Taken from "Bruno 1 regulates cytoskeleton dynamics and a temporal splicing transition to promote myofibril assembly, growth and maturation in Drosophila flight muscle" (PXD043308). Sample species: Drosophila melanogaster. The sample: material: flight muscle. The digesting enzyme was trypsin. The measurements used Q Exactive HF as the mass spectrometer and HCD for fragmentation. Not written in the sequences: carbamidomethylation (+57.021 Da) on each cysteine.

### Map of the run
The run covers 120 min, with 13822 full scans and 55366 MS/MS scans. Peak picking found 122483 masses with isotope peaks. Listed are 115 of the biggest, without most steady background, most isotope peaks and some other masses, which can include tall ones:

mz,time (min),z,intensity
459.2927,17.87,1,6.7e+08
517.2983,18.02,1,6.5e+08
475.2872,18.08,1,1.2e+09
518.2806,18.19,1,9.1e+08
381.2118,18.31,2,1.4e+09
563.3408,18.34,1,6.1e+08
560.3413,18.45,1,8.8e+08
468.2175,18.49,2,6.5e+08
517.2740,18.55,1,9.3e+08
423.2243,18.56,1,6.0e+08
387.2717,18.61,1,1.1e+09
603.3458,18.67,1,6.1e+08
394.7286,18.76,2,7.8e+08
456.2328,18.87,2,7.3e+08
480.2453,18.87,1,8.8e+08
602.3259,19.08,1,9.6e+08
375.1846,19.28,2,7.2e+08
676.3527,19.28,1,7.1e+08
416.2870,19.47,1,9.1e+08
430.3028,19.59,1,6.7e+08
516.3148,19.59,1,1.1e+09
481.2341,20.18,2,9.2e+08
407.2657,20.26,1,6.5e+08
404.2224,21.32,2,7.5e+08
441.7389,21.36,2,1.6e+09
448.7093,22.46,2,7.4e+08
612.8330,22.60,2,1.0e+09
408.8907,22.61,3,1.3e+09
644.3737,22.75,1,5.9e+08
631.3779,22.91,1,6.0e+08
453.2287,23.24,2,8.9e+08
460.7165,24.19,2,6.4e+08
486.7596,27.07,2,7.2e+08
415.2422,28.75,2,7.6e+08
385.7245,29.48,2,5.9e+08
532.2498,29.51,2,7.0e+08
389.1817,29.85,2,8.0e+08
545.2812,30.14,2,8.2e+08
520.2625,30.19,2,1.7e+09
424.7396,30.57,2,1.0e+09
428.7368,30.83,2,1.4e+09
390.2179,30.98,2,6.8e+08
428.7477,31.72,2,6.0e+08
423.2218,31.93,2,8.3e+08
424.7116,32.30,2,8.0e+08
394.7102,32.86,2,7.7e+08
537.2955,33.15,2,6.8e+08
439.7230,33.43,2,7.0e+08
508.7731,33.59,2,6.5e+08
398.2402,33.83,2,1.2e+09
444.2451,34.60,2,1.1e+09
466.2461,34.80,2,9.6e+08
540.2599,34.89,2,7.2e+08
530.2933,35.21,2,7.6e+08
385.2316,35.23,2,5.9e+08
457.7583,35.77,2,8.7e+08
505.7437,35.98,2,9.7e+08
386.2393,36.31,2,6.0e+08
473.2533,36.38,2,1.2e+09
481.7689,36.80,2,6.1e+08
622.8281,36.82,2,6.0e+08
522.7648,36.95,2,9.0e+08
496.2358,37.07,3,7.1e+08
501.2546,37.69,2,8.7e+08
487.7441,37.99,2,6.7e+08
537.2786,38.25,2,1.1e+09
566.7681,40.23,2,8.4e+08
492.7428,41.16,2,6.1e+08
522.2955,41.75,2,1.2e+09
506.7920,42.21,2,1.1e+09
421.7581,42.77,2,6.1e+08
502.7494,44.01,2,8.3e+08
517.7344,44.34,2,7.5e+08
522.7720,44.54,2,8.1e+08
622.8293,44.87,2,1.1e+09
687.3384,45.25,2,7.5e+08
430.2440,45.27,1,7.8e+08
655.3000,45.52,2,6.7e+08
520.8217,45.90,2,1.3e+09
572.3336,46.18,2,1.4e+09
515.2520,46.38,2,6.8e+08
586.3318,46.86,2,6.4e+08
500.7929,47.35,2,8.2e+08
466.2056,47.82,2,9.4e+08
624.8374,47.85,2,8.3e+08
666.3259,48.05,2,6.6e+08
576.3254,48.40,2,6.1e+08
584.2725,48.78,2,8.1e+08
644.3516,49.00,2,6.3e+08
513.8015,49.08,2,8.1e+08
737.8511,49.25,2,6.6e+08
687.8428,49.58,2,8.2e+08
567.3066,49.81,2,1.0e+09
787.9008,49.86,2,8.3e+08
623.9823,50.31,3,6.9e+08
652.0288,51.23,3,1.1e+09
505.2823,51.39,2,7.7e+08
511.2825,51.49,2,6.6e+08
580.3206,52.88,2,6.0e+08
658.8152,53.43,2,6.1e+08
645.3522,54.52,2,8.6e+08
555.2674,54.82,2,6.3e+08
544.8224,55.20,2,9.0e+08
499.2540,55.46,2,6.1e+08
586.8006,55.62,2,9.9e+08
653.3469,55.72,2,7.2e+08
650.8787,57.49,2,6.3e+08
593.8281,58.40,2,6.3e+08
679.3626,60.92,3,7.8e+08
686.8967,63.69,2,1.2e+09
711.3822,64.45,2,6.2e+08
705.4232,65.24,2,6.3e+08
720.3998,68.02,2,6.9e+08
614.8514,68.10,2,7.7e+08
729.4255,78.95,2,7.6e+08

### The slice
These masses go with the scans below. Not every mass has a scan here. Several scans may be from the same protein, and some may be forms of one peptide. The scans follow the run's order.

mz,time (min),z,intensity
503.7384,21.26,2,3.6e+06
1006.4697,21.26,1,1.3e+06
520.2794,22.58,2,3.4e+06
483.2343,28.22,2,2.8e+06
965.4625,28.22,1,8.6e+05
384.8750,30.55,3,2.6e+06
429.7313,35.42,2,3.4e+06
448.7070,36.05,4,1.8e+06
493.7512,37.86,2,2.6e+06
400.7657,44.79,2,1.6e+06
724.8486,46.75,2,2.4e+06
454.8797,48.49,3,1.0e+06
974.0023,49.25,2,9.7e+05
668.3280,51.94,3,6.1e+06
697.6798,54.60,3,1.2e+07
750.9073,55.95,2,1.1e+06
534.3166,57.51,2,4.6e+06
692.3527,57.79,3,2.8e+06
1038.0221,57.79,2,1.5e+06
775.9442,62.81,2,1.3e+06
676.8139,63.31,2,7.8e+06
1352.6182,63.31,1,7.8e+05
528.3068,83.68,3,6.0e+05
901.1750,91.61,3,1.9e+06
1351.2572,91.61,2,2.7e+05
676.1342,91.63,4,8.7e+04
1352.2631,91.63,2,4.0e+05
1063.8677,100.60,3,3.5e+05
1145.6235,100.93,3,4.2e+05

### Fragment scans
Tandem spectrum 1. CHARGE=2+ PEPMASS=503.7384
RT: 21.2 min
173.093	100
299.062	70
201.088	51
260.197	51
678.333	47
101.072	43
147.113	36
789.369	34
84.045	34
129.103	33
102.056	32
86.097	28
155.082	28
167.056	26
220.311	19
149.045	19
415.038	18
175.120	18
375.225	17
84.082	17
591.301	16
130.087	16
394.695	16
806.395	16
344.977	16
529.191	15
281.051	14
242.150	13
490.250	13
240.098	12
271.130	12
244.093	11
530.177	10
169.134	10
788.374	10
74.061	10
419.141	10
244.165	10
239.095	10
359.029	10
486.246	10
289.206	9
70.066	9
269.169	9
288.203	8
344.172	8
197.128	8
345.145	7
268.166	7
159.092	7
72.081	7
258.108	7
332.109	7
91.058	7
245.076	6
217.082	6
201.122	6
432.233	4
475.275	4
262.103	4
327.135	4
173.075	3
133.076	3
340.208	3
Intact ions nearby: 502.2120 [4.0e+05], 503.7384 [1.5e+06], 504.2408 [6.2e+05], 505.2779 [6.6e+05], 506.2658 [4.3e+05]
Annotation: immonium T = 74.06, immonium E-H2O = 84.05, immonium K-NH3 = 84.08, immonium L/I = 86.10, immonium Q = 101.07, immonium E = 102.06, y1-H2O = 129.10, y1-NH3 = 130.09, y1 = 147.11, a2 = 173.09, b2 = 201.09, int. TD = 217.08, int. EQ-H2O = 240.10, int. EQ = 258.11, y2 = 260.20, int. TDD = 332.11, y3 = 375.23, y7-H2O 2+ = 394.70, int. STDD = 419.14, y4 = 490.25, y5 = 591.30, y6 = 678.33, y7-H2O = 788.37, y7-NH3 = 789.37, y7 = 806.40
Candidate sequences: {"AEQSTDDLK": "firm"}
From: Large ribosomal subunit protein bL32m (mRpL32, Q9V9Z1)

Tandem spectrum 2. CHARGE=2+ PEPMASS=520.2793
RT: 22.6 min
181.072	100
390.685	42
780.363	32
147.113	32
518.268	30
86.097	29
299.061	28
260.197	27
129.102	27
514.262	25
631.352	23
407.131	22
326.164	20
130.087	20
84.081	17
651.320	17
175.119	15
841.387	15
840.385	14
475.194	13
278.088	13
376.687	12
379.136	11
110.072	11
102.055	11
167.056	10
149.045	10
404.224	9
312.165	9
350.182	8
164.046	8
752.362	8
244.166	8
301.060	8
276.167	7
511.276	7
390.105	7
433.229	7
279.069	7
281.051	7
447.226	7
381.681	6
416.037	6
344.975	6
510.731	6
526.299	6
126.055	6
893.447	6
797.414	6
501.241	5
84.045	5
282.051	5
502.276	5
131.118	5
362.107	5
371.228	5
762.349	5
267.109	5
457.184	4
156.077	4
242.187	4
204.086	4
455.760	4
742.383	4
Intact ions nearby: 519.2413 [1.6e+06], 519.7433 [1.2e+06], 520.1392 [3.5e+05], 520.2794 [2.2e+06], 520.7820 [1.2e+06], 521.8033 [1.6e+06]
Annotation: immonium E-H2O = 84.05, immonium K-NH3 = 84.08, immonium L/I = 86.10, a1 = 102.06, immonium H = 110.07, y1-H2O = 129.10, y1-NH3 = 130.09, y1 = 147.11, y2-H2O = 242.19, y2 = 260.20, b5 2+ = 326.16, y3-H2O = 371.23, b6-H2O 2+ = 381.68, b6 2+ = 390.69, b7 2+ = 447.23, y7 2+ = 455.76, precursor-H2O 2+ = 511.28, b4 = 514.26, y4 = 526.30, b5 = 651.32, b6-H2O = 762.35, b6 = 780.36, b7 = 893.45
Candidate sequences: {"ERLDHEIK": "firm"}
From: Mitochondrial import inner membrane translocase subunit Tim16 (blp, Q9VF08)

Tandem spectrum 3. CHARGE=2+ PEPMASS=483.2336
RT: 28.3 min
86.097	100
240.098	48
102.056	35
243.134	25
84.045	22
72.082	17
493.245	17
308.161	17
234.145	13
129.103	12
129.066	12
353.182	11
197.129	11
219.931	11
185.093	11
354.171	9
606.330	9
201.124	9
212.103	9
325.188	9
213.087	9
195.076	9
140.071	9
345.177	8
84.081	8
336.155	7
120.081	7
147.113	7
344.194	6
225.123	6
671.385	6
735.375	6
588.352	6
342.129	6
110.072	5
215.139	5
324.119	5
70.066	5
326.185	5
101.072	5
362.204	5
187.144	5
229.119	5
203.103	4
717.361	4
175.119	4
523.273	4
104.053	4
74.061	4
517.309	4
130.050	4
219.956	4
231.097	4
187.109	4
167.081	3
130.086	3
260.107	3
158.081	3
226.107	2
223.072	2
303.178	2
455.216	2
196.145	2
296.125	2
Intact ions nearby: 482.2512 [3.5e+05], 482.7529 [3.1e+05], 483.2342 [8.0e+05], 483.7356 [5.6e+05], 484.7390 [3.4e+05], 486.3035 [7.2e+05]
Annotation: immonium T = 74.06, immonium E-H2O = 84.05, immonium K-NH3 = 84.08, immonium L/I = 86.10, immonium Q = 101.07, a1 = 102.06, immonium M = 104.05, y1-H2O = 129.10, y1-NH3 = 130.09, y1 = 147.11, a2 = 203.10, b2-H2O = 213.09, b2 = 231.10, y2 = 234.15, b3-H2O = 342.13, y3-H2O = 344.19, y3-NH3 = 345.18, y3 = 362.20, b4-H2O = 455.22, y4 = 493.25, y5 = 606.33, y6-H2O = 717.36, y6 = 735.38
Candidate sequences: {"ETELMQSK": "firm"}
From: Large ribosomal subunit protein bL32m (mRpL32, Q9V9Z1)

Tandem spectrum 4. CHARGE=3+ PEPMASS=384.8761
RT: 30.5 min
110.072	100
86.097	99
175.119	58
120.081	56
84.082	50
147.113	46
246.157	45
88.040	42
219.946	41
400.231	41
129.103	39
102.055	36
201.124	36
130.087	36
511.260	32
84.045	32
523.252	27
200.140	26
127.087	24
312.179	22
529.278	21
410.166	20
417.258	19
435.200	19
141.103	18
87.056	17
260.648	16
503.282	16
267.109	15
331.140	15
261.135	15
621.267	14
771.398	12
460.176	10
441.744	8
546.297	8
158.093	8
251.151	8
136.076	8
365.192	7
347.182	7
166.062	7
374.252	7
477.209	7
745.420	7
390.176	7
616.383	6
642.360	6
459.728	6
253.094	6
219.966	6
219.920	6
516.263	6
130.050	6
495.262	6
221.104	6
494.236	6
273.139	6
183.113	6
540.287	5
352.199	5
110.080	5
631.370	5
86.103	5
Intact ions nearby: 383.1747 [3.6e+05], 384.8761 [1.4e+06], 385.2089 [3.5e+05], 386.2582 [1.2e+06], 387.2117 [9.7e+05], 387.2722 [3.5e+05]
Annotation: none made
Candidate sequences: unassigned

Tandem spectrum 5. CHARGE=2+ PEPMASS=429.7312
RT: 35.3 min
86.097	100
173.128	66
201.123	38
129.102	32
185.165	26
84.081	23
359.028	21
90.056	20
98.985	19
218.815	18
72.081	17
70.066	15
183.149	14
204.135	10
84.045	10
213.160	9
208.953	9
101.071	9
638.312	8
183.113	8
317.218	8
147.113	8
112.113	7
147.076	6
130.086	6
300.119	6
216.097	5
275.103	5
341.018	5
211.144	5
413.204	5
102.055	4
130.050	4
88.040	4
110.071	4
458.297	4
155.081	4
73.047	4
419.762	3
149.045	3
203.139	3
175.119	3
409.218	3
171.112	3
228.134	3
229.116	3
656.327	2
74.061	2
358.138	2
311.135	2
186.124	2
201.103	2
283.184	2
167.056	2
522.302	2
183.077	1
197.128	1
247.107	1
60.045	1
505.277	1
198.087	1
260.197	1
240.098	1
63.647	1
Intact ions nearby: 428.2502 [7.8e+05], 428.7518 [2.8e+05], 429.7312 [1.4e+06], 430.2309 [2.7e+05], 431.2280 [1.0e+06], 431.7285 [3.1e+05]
Annotation: immonium S = 60.05, immonium P = 70.07, immonium V = 72.08, immonium E-H2O = 84.05, immonium K-NH3 = 84.08, immonium L/I = 86.10, immonium D = 88.04, y1 = 90.06, a1 = 102.06, a2 = 201.12, y2 = 203.14, b2 = 229.12, int. PSD = 300.12, int. PSDL = 413.20, b6-H2O = 638.31, b6 = 656.33
Candidate sequences: {"EVKPSDLA": "fair"}
From: Large ribosomal subunit protein bL32m (mRpL32, Q9V9Z1), if the peptide is right

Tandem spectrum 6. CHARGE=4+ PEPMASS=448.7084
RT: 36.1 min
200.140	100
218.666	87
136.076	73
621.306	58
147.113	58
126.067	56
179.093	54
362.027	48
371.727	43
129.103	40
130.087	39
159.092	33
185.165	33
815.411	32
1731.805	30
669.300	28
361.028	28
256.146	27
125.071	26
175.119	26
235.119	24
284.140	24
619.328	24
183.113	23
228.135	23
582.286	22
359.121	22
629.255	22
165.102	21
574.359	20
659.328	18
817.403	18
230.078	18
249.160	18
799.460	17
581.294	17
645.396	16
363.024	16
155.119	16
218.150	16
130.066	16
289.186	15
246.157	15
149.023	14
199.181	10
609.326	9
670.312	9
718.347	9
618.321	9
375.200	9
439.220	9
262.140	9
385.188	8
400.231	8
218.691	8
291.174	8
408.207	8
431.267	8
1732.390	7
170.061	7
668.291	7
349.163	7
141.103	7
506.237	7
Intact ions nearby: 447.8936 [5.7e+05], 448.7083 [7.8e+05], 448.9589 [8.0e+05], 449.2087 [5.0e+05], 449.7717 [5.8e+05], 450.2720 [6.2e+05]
Annotation: y1-H2O = 129.10, y1-NH3 = 130.09, immonium Y = 136.08, y1 = 147.11, immonium W = 159.09, y2-H2O = 200.14, y2 = 218.15, a2 = 256.15, b2 = 284.14, y3 = 289.19, int. PNH = 349.16, b3 = 385.19, y7 2+ = 408.21, y5 = 581.29, y10 2+ = 582.29, b5 = 629.26, int. PHYEAA = 669.30, y6 = 718.35, y7 = 815.41
Candidate sequences: {"PWTEDPNHPHYEAAK": "firm"}
From: Carnosine dipeptidase 2, isoform A (Cndp2, Q8MT58)

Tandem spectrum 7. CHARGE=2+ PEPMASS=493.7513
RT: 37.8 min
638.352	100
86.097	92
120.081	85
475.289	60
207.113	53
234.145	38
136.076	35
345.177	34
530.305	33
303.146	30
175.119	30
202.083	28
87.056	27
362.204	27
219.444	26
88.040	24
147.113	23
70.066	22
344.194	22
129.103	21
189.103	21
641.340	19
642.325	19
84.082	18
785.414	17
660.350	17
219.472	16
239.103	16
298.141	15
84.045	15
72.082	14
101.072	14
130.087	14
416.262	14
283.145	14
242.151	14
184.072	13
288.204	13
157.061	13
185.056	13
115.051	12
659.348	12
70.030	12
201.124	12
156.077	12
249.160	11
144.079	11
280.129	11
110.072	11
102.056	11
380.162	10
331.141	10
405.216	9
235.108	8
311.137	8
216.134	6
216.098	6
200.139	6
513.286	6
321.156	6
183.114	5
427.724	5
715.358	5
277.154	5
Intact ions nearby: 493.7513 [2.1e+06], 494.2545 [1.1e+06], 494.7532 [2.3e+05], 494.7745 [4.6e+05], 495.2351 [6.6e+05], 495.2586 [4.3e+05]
Annotation: immonium Q-NH3 = 84.05, immonium K-NH3 = 84.08, immonium L/I = 86.10, a2 = 87.06, immonium Q = 101.07, b2 = 115.05, immonium F = 120.08, y1-H2O = 129.10, y1-NH3 = 130.09, immonium Y = 136.08, y1 = 147.11, b3-H2O = 184.07, b3 = 202.08, int. SF-CO = 207.11, int. QS = 216.10, y2-H2O = 216.13, y2 = 234.15, int. SF = 235.11, int. IQ = 242.15, int. YI-CO = 249.16, int. YI = 277.15, b4-H2O = 331.14, y3-H2O = 344.19, y3-NH3 = 345.18, y3 = 362.20, int. YIQ = 405.22, y7-H2O 2+ = 427.72, y4 = 475.29, y5 = 638.35, y6 = 785.41
Candidate sequences: {"GGSFYIQSK": "firm"}
From: Mitochondrial import inner membrane translocase subunit Tim16 (blp, Q9VF08)

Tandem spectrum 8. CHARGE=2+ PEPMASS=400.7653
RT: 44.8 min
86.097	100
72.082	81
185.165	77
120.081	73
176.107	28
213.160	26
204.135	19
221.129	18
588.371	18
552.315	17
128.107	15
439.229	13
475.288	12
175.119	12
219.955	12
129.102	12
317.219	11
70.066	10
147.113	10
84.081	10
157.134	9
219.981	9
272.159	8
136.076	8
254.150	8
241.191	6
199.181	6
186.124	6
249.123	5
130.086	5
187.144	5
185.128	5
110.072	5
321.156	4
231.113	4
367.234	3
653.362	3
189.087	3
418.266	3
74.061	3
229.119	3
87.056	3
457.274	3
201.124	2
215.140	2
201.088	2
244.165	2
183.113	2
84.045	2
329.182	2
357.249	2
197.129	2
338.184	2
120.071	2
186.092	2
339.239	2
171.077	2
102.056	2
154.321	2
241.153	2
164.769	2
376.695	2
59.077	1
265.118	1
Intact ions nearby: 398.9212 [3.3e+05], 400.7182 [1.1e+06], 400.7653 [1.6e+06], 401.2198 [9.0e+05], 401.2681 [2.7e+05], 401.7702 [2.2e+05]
Annotation: immonium V = 72.08, immonium T = 74.06, immonium K-NH3 = 84.08, immonium L/I = 86.10, y1-H2O = 129.10, y1-NH3 = 130.09, y1 = 147.11, a2 = 185.17, y2-H2O = 186.12, int. TL-CO = 187.14, int. TL-H2O = 197.13, y4-NH3 2+ = 201.12, y2 = 204.14, b2 = 213.16, int. TL = 215.14, int. LGT-H2O = 254.15, int. LGT = 272.16, y3 = 317.22, int. GTLG = 329.18, y4 = 418.27, y5-H2O = 457.27, y5 = 475.29, y6 = 588.37
Candidate sequences: {"VLLGTLGK": "firm"}
From: Carnosine dipeptidase 2, isoform A (Cndp2, Q8MT58)

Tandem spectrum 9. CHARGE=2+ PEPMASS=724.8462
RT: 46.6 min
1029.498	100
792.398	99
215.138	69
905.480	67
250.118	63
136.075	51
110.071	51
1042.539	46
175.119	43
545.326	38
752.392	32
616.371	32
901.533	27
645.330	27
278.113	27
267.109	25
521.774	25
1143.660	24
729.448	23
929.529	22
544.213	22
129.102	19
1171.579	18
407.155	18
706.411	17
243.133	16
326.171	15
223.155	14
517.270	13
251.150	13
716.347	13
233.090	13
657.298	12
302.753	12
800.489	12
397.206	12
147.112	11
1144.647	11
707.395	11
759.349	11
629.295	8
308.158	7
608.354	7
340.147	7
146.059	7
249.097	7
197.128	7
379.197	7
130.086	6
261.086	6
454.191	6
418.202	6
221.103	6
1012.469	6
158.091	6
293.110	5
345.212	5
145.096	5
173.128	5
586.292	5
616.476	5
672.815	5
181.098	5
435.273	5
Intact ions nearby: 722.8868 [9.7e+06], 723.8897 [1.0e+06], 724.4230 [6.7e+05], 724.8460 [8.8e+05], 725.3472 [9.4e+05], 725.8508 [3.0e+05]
Annotation: immonium H = 110.07, immonium Y = 136.08, y1-NH3 = 158.09, y1 = 175.12, int. HL-CO = 223.16, int. EH-H2O = 249.10, a2 = 250.12, int. HL = 251.15, b2-NH3 = 261.09, int. EH = 267.11, b2 = 278.11, int. YE = 293.11, b3 = 407.16, y3 = 418.20, y4 = 517.27, y8 2+ = 521.77, b4 = 544.21, y9 2+ = 586.29, y5 = 645.33, b5 = 657.30, y6 = 792.40, y7 = 905.48, y8 = 1042.54, y9 = 1171.58
Candidate sequences: {"NYEHLFQVNER": "good"}
From: Mitochondrial import inner membrane translocase subunit Tim16 (blp, Q9VF08)

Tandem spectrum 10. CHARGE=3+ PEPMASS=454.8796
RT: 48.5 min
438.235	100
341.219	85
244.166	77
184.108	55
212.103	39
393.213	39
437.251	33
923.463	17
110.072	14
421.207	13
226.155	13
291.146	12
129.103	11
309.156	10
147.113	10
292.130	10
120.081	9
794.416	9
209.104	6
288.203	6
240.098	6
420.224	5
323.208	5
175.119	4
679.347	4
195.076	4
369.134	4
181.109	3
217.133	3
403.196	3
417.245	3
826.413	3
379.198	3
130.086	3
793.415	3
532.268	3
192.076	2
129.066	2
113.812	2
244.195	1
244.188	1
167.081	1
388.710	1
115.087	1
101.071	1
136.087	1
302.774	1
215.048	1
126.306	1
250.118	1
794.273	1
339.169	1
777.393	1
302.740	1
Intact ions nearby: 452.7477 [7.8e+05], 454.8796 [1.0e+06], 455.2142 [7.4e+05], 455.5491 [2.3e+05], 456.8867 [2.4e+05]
Annotation: immonium H = 110.07, immonium F = 120.08, y1 = 175.12, y2 = 288.20, y3 = 417.25, y4 = 532.27, y5 = 679.35, y6 = 826.41, y7 = 923.46
Candidate sequences: {"ACAHPFFDELR": "good"}
From: Protein kinase shaggy (sgg, P18431)

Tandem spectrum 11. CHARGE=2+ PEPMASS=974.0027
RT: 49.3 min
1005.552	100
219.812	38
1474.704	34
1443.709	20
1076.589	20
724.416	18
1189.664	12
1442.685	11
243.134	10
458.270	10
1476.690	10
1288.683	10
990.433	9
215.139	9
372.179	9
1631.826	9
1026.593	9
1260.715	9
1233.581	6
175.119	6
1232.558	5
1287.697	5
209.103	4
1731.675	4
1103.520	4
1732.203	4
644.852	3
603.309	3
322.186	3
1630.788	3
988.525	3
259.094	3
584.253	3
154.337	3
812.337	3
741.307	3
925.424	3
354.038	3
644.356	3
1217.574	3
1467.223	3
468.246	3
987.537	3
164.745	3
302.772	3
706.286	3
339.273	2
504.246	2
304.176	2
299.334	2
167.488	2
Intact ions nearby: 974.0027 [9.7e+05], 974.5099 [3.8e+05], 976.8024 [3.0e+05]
Annotation: y1 = 175.12, b2 = 215.14, y6 = 724.42, b7-NH3 = 741.31, b9-NH3 = 925.42, y9-H2O = 987.54, y9-NH3 = 988.53, y9 = 1005.55, y10 = 1076.59, y11 = 1189.66, y12 = 1260.72
Candidate sequences: {"ITNDNEALAPPSPPQNLR": "good"}
From: Titin (sls, M9PEA0)

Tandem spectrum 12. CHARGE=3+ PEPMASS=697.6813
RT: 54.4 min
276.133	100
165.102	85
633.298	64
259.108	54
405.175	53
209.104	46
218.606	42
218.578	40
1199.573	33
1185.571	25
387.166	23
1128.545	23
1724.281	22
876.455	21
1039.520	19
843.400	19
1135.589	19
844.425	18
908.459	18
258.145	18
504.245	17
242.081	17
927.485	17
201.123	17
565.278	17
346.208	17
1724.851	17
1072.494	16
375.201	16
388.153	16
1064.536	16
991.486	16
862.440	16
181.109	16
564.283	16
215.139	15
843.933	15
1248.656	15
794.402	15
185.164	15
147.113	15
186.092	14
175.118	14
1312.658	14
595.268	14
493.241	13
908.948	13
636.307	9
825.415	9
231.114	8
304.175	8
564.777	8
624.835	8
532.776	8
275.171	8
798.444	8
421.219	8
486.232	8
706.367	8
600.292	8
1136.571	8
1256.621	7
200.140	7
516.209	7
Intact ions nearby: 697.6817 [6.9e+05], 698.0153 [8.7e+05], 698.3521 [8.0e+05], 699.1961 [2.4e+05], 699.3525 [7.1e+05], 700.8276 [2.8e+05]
Annotation: y1 = 147.11, y2-NH3 = 258.15, b2-NH3 = 259.11, y2 = 275.17, b2 = 276.13, y3 = 346.21, int. FQV = 375.20, b3-H2O = 387.17, b3-NH3 = 388.15, b3 = 405.18, y4 = 493.24, int. EFQV = 504.25, y10-CH4SO 2+ = 532.78, y5 = 564.28, y10 2+ = 564.78, y11 2+ = 600.29, y13 2+ = 706.37, y8-CH4SO = 798.44, y15 2+ = 843.93, y8 = 862.44, y16-CH4SO 2+ = 876.46, y16 2+ = 908.46, b16 2+ = 908.95, y9-CH4SO = 927.49, y9 = 991.49, y10 = 1128.55, y11-CH4SO = 1135.59, y11 = 1199.57, y12 = 1312.66
Candidate sequences: {"FQEFQVIAHENALAM(+15.99)AQK": "firm"}
From: Mitochondrial import inner membrane translocase subunit Tim9 (Tim9a, Q9VYD7)

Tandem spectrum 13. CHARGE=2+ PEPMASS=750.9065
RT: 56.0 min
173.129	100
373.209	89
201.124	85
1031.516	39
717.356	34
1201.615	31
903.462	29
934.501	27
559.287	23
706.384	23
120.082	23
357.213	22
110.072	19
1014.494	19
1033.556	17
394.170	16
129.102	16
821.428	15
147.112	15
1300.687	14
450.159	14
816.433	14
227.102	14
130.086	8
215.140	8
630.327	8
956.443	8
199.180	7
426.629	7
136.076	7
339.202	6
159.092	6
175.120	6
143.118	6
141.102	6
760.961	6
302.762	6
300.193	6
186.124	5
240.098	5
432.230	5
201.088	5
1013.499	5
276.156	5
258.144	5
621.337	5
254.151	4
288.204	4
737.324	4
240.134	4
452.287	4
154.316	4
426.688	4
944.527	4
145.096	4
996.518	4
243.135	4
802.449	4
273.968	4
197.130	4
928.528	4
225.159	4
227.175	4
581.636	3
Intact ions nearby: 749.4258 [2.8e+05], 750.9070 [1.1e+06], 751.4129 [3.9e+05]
Annotation: y1-H2O = 129.10, y1-NH3 = 130.09, y1 = 147.11, immonium W = 159.09, a2 = 173.13, b2 = 201.12, int. PE = 227.10, y2-H2O = 258.14, y2 = 276.16, b3 = 300.19, b4-H2O = 339.20, b4 = 357.21, y3 = 373.21, b5-H2O = 452.29, y4 = 559.29, y5 = 630.33, y6 = 717.36, y7 = 816.43, y8 = 903.46, y9-H2O = 1013.50, y9-NH3 = 1014.49, y9 = 1031.52, y11 = 1201.62, y12 = 1300.69
Candidate sequences: {"TVVGIQSVSAWPEK": "firm"}
From: Carnosine dipeptidase 2, isoform A (Cndp2, Q8MT58)

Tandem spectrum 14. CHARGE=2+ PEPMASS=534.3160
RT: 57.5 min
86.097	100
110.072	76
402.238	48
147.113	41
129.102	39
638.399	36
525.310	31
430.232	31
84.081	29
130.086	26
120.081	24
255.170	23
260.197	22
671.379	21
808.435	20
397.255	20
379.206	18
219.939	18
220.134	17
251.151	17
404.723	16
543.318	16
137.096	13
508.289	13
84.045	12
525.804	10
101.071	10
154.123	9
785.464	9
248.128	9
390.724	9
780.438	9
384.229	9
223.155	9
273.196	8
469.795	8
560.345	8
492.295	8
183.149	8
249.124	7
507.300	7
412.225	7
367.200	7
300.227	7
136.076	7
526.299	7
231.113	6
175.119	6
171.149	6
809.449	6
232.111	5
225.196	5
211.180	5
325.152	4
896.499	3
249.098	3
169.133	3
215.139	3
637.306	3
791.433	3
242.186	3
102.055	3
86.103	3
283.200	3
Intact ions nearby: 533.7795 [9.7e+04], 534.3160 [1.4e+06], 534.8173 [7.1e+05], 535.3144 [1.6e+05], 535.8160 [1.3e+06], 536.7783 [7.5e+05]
Annotation: immonium Q-NH3 = 84.05, immonium K-NH3 = 84.08, immonium L/I = 86.10, immonium Q = 101.07, immonium H = 110.07, y1-H2O = 129.10, y1-NH3 = 130.09, y1 = 147.11, int. HL-CO = 223.16, y2-H2O = 242.19, int. HL = 251.15, y2 = 260.20, y3 = 397.26, a4 = 402.24, b7 2+ = 404.72, b4-H2O = 412.23, b4 = 430.23, int. LQHL = 492.30, y4-NH3 = 508.29, y4 = 525.31, precursor-NH3 2+ = 525.80, b5 = 543.32, y5 = 638.40, b6 = 671.38, a7 = 780.44, b7 = 808.44
Candidate sequences: {"VSDKLQHLK": "speculative", "VSDLKQHLK": "speculative"}
The peaks leave doubt about the order of one residue pair.

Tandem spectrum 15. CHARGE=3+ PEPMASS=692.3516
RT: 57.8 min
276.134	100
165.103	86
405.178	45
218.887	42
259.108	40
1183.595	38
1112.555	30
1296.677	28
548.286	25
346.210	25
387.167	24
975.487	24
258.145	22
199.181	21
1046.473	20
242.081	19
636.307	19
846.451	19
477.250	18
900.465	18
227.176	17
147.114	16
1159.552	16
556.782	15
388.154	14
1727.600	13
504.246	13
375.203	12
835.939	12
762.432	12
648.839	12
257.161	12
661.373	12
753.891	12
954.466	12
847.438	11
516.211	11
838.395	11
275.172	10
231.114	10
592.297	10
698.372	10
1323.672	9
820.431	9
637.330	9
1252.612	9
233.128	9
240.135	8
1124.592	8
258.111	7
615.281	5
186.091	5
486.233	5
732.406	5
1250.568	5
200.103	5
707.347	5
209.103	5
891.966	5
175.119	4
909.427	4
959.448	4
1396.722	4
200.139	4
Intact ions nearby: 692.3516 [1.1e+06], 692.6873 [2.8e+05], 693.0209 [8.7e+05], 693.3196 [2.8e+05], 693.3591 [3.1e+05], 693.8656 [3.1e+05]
Compared with scan 12, this peptide measures about 15.99 Da lighter. Shared peaks include that scan's b2, b3, y1, y2 and y3. Moved by the same mass: scan 12's y4 to 477.25, y5 to 548.29, y8 to 846.45, y9 to 975.49, y10 to 1112.56.
Annotation: y1 = 147.11, int. AQ = 200.10, int. AH = 209.10, y2-H2O = 257.16, int. QE = 258.11, y2-NH3 = 258.15, b2-NH3 = 259.11, y2 = 275.17, b2 = 276.13, y3 = 346.21, int. FQV = 375.20, b3-H2O = 387.17, b3-NH3 = 388.15, b3 = 405.18, y4 = 477.25, int. EFQV = 504.25, y5 = 548.29, y10 2+ = 556.78, y11 2+ = 592.30, y12 2+ = 648.84, y6 = 661.37, y13 2+ = 698.37, y7 = 732.41, y14-NH3 2+ = 753.89, y15 2+ = 835.94, y8 = 846.45, y16 2+ = 900.47, y9 = 975.49, y10 = 1112.56, y11 = 1183.60, y12 = 1296.68
Candidate sequences: {"FQEFQVIAHENALAMAQK": "firm"}
From: Mitochondrial import inner membrane translocase subunit Tim9 (Tim9a, Q9VYD7)

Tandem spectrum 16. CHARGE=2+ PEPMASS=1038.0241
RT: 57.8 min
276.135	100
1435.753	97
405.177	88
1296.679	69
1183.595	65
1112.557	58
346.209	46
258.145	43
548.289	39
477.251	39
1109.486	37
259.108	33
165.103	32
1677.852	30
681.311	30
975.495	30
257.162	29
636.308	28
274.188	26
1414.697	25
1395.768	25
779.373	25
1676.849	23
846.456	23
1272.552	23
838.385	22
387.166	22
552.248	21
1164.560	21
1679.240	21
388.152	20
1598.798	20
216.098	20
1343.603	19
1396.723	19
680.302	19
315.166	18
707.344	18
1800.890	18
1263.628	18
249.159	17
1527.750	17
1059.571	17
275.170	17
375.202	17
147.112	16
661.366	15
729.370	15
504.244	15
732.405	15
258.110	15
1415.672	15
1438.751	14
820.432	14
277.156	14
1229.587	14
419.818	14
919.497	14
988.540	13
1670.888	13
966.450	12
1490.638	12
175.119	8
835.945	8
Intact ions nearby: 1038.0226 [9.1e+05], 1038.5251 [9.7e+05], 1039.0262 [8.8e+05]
The same neutral mass as scan 15, at another charge and at about the same time. Recurring here: that scan's y6, y7, y8, y9, y10, y11, y12 and y15 2+.
Annotation: y1 = 147.11, y2-H2O = 257.16, int. QE = 258.11, y2-NH3 = 258.15, b2-NH3 = 259.11, y2 = 275.17, b2 = 276.14, y3 = 346.21, int. FQV = 375.20, b3-H2O = 387.17, b3-NH3 = 388.15, b3 = 405.18, y4 = 477.25, int. EFQV = 504.24, y5 = 548.29, b4 = 552.25, y6 = 661.37, b5 = 680.30, y7 = 732.41, b6 = 779.37, y15 2+ = 835.95, y8 = 846.46, y9 = 975.50, y10 = 1112.56, y11 = 1183.60, b10 = 1229.59, y12 = 1296.68, y13 = 1395.77, b12 = 1414.70, b13 = 1527.75, b14 = 1598.80, y15 = 1670.89, b16 = 1800.89
Candidate sequences: {"FQEFQVIAHENALAMAQK": "firm"}
From: Mitochondrial import inner membrane translocase subunit Tim9 (Tim9a, Q9VYD7)

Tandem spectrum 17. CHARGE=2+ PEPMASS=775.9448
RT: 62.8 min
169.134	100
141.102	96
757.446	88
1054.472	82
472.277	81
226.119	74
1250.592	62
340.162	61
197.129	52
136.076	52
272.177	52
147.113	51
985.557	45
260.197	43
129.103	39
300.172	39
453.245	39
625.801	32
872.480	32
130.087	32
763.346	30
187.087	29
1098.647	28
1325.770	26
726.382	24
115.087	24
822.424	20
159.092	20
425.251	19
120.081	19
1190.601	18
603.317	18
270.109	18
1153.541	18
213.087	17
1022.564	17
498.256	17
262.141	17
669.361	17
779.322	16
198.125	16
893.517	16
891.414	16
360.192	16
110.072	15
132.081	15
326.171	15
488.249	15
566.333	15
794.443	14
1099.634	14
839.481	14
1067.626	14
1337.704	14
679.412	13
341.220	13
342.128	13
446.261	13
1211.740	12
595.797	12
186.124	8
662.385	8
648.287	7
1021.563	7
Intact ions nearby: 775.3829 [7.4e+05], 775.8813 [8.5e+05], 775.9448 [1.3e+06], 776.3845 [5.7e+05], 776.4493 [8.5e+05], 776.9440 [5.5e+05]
Annotation: y1-H2O = 129.10, y1-NH3 = 130.09, y1 = 147.11, a2 = 198.13, b2 = 226.12, y2 = 260.20, int. LDP = 326.17, b3 = 340.16, int. NLL = 341.22, int. DPE = 342.13, a4 = 425.25, b4 = 453.25, int. PETAV = 498.26, b5 = 566.33, b6-NH3 = 662.39, b6 = 679.41, y7 = 757.45, b7 = 794.44, y8 = 872.48, y9 = 985.56, y10 = 1098.65, y12 = 1325.77
Candidate sequences: {"PQNLLLDPETAVLK": "firm"}
From: Protein kinase shaggy (sgg, P18431)

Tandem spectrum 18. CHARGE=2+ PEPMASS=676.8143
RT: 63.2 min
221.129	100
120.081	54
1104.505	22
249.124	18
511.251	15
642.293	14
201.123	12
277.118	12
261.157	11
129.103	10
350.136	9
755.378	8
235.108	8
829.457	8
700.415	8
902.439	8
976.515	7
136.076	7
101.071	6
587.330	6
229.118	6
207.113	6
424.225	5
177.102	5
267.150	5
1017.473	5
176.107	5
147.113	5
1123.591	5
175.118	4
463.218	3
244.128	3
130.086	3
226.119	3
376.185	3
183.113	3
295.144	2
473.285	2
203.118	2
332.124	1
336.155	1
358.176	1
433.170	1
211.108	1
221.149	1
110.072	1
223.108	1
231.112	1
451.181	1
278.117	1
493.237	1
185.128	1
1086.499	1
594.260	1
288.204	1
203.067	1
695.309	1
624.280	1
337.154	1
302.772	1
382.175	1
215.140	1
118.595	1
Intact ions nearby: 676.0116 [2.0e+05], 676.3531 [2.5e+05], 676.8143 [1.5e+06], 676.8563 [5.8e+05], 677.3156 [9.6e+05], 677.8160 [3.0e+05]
Annotation: immonium F = 120.08, y1-H2O = 129.10, y1-NH3 = 130.09, immonium Y = 136.08, y1 = 147.11, int. SD = 203.07, int. FS-CO = 207.11, a2 = 221.13, b2-H2O = 231.11, int. FS = 235.11, y2-NH3 = 244.13, b2 = 249.12, y2 = 261.16, int. FSD-H2O = 332.12, b3 = 336.16, int. FSD = 350.14, int. DFL = 376.19, b4-H2O = 433.17, b4 = 451.18, int. SDFL = 463.22, y4-H2O = 493.24, y4 = 511.25, y5-H2O = 624.28, y5 = 642.29, y6 = 755.38, y7 = 902.44, y8 = 1017.47, y9-H2O = 1086.50, y9 = 1104.51
Candidate sequences: {"TFSDFLMSYNK": "firm"}
From: Mitochondrial import inner membrane translocase subunit Tim9 (Tim9a, Q9VYD7)

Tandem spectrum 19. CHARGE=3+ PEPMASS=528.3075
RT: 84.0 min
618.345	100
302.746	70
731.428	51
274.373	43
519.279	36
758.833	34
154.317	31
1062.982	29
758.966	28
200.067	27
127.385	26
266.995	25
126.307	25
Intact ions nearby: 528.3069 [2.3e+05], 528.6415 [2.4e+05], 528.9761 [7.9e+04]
Annotation: none made
Candidate sequences: unknown

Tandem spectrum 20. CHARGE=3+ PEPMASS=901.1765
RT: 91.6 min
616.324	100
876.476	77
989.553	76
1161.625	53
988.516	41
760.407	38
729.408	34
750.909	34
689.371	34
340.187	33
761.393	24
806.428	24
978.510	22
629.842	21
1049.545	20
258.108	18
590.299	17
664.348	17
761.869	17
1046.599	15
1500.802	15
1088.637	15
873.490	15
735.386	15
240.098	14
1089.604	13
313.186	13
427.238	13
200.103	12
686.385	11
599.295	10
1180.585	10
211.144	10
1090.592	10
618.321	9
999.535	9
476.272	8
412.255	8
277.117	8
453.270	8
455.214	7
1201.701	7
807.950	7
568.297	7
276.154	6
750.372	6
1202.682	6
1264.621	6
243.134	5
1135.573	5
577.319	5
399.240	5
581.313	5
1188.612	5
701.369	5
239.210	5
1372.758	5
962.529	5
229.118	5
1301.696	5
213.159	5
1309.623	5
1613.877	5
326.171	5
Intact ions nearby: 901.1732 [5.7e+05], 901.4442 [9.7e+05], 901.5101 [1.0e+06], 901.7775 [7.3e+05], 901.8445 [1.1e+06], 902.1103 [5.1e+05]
Annotation: b2 = 200.10, int. PL = 211.14, int. LV = 213.16, int. LE = 243.13, b3 = 313.19, int. DPL = 326.17, int. PLE = 340.19, b4 = 412.26, int. PLEL = 453.27, int. DPLE = 455.21, b11 2+ = 581.31, y5-NH3 = 599.30, y5 = 616.32, b12 2+ = 629.84, b13 2+ = 686.39, y6 = 729.41, b14 2+ = 750.91, y7 = 876.48, y8 = 989.55, b10 = 1046.60, y9 = 1088.64, b11 = 1161.63, y10 = 1201.70, b14 = 1500.80, b15 = 1613.88
Candidate sequences: {"AQLVVIAHDVDPLELVLFLPALCR": "firm"}
From: Large ribosomal subunit protein eL8 (RpL7A, P46223)

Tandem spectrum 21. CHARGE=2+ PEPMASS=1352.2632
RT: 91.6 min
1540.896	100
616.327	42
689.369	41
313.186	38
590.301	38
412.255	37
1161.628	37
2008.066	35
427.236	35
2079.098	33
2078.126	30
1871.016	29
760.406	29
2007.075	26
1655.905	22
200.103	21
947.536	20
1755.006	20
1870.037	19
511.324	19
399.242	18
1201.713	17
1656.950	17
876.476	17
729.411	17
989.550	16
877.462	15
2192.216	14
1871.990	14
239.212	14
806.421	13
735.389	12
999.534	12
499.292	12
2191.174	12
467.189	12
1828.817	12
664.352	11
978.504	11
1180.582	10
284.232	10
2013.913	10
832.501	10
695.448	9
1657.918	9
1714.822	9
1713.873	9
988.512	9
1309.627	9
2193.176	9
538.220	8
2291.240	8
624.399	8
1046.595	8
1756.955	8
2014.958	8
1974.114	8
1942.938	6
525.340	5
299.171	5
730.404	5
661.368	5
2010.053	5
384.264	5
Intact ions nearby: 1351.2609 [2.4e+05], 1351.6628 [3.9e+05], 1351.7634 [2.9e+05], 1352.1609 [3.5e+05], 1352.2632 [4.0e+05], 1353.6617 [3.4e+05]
Annotation: b2 = 200.10, b3 = 313.19, a4 = 384.26, b4 = 412.26, int. HDVD = 467.19, b5 = 511.32, y5 = 616.33, b6 = 624.40, b7 = 695.45, y6 = 729.41, b8 = 832.50, y7 = 876.48, b9 = 947.54, y8 = 989.55, b10 = 1046.60, b11 = 1161.63, y10 = 1201.71, y13 = 1540.90, y14 = 1655.91, y15 = 1755.01, y16 = 1870.04, y17 = 2007.08, y17 isotope = 2008.07, y18 = 2078.13, y19 = 2191.17
Candidate sequences: {"AQLVVIAHDVDPLELVLFLPALCR with an M+2 precursor": "firm"}
From: Large ribosomal subunit protein eL8 (RpL7A, P46223)

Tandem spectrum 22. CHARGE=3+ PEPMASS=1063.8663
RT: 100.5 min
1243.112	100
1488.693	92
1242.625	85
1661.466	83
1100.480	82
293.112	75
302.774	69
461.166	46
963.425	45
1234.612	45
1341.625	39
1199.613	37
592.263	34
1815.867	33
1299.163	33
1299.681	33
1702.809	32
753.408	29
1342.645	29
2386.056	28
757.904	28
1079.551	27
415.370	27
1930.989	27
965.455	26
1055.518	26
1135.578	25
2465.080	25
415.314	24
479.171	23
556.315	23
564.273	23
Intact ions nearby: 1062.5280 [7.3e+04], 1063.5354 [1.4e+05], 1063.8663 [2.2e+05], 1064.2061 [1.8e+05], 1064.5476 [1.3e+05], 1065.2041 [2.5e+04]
Annotation: b4-H2O = 461.17, b4 = 479.17, b5 = 592.26, y8 = 963.43, y9 = 1100.48, y23 2+ = 1242.63, b24 2+ = 1299.16, y12 = 1341.63, y13 = 1488.69, y16 = 1815.87
Candidate sequences: {"EGYELISGALNLLNNVFGALHQENGSCLR with an M+1 precursor": "speculative", "EGYELISGALNLLNN(+0.98)VFGALHQENGSCLR": "speculative", "EGYELISGALNLLN(+0.98)NVFGALHQENGSCLR": "speculative", "EGYELISGALN(+0.98)LLNNVFGALHQENGSCLR": "speculative"}
From: Protein clueless (clu, A1ZAB5)

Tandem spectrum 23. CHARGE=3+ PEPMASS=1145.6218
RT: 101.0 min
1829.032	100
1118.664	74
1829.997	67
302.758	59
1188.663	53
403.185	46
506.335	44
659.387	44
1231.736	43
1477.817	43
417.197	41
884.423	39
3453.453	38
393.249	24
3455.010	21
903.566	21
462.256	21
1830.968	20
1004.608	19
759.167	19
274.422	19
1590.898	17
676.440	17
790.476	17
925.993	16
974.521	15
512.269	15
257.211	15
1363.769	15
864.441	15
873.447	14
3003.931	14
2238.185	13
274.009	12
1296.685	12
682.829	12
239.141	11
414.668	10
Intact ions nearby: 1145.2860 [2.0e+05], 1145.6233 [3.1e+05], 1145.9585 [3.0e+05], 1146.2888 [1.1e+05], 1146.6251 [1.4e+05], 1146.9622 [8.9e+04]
Annotation: y3 = 393.25, b4 = 417.20, y4 = 506.34, b5-H2O = 512.27, int. PPIHIT = 659.39, y6 = 676.44, y7 = 790.48, y8 = 903.57, b9 = 974.52, y9 = 1004.61, y10 = 1118.66, b11 = 1188.66, y11 = 1231.74, y13 = 1477.82, y14 = 1590.90
Candidate sequences: {"LTSDLPPIHITPPSMGSVLDMLNTINGILFVK with an M+1 precursor": "good"}
From: Protein clueless (clu, A1ZAB5)

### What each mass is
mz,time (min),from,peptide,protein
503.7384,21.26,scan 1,AEQSTDDLK,mRpL32
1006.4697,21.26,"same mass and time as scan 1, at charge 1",AEQSTDDLK,mRpL32
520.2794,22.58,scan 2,ERLDHEIK,blp
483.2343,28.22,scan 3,ETELMQSK,mRpL32
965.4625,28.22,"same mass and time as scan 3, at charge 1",ETELMQSK,mRpL32
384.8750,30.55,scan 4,unknown,-
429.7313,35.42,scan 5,EVKPSDLA (uncertain),"mRpL32, if the peptide is right"
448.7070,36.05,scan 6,PWTEDPNHPHYEAAK,Cndp2
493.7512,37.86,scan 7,GGSFYIQSK,blp
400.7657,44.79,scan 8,VLLGTLGK,Cndp2
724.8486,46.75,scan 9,NYEHLFQVNER,blp
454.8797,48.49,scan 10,ACAHPFFDELR,sgg
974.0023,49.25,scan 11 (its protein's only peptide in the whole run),ITNDNEALAPPSPPQNLR,sls (rests on one peptide)
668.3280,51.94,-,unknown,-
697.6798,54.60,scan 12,FQEFQVIAHENALAM(+15.99)AQK,Tim9a
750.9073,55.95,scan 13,TVVGIQSVSAWPEK,Cndp2
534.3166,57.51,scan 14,VSDKLQHLK (only a guess),-
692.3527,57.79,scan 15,FQEFQVIAHENALAMAQK,Tim9a
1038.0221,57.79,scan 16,FQEFQVIAHENALAMAQK,Tim9a
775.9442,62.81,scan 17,PQNLLLDPETAVLK,sgg
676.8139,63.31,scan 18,TFSDFLMSYNK,Tim9a
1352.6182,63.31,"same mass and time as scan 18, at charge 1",TFSDFLMSYNK,Tim9a
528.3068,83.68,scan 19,unknown,-
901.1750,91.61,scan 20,AQLVVIAHDVDPLELVLFLPALCR,RpL7A
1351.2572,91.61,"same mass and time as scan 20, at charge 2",AQLVVIAHDVDPLELVLFLPALCR,RpL7A
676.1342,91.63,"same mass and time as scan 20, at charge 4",AQLVVIAHDVDPLELVLFLPALCR,RpL7A
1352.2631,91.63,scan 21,AQLVVIAHDVDPLELVLFLPALCR with an M+2 precursor,RpL7A
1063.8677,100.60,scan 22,EGYELISGALNLLNNVFGALHQENGSCLR with an M+1 precursor (modification uncertain),clu
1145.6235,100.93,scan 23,LTSDLPPIHITPPSMGSVLDMLNTINGILFVK with an M+1 precursor,clu

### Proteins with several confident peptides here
- Scans 1 and 3: 2 peptides of Large ribosomal subunit protein bL32m (mRpL32, Q9V9Z1). These scans cover residues 118-125 and 148-156 of its 195 residues. Scan 5 may belong here too.
- Scans 2, 7 and 9: 3 peptides of Mitochondrial import inner membrane translocase subunit Tim16 (blp, Q9VF08). These scans cover residues 79-89, 92-100 and 106-113 of its 141 residues.
- Scans 6, 8 and 13: 3 peptides of Carnosine dipeptidase 2, isoform A (Cndp2, Q8MT58). These scans cover residues 28-41, 84-91 and 389-403 of its 478 residues.
- Scans 10 and 17: 2 peptides of Protein kinase shaggy (sgg, P18431). These scans cover residues 182-195 and 332-342 of its 514 residues.
- Scans 12, 15, 16 and 18: 2 peptides of Mitochondrial import inner membrane translocase subunit Tim9 (Tim9a, Q9VYD7). These scans cover residues 20-30 and 74-91 of its 95 residues.
- Scans 22 and 23: 2 peptides of Protein clueless (clu, A1ZAB5). These scans cover residues 1121-1149 and 1342-1373 of its 1448 residues.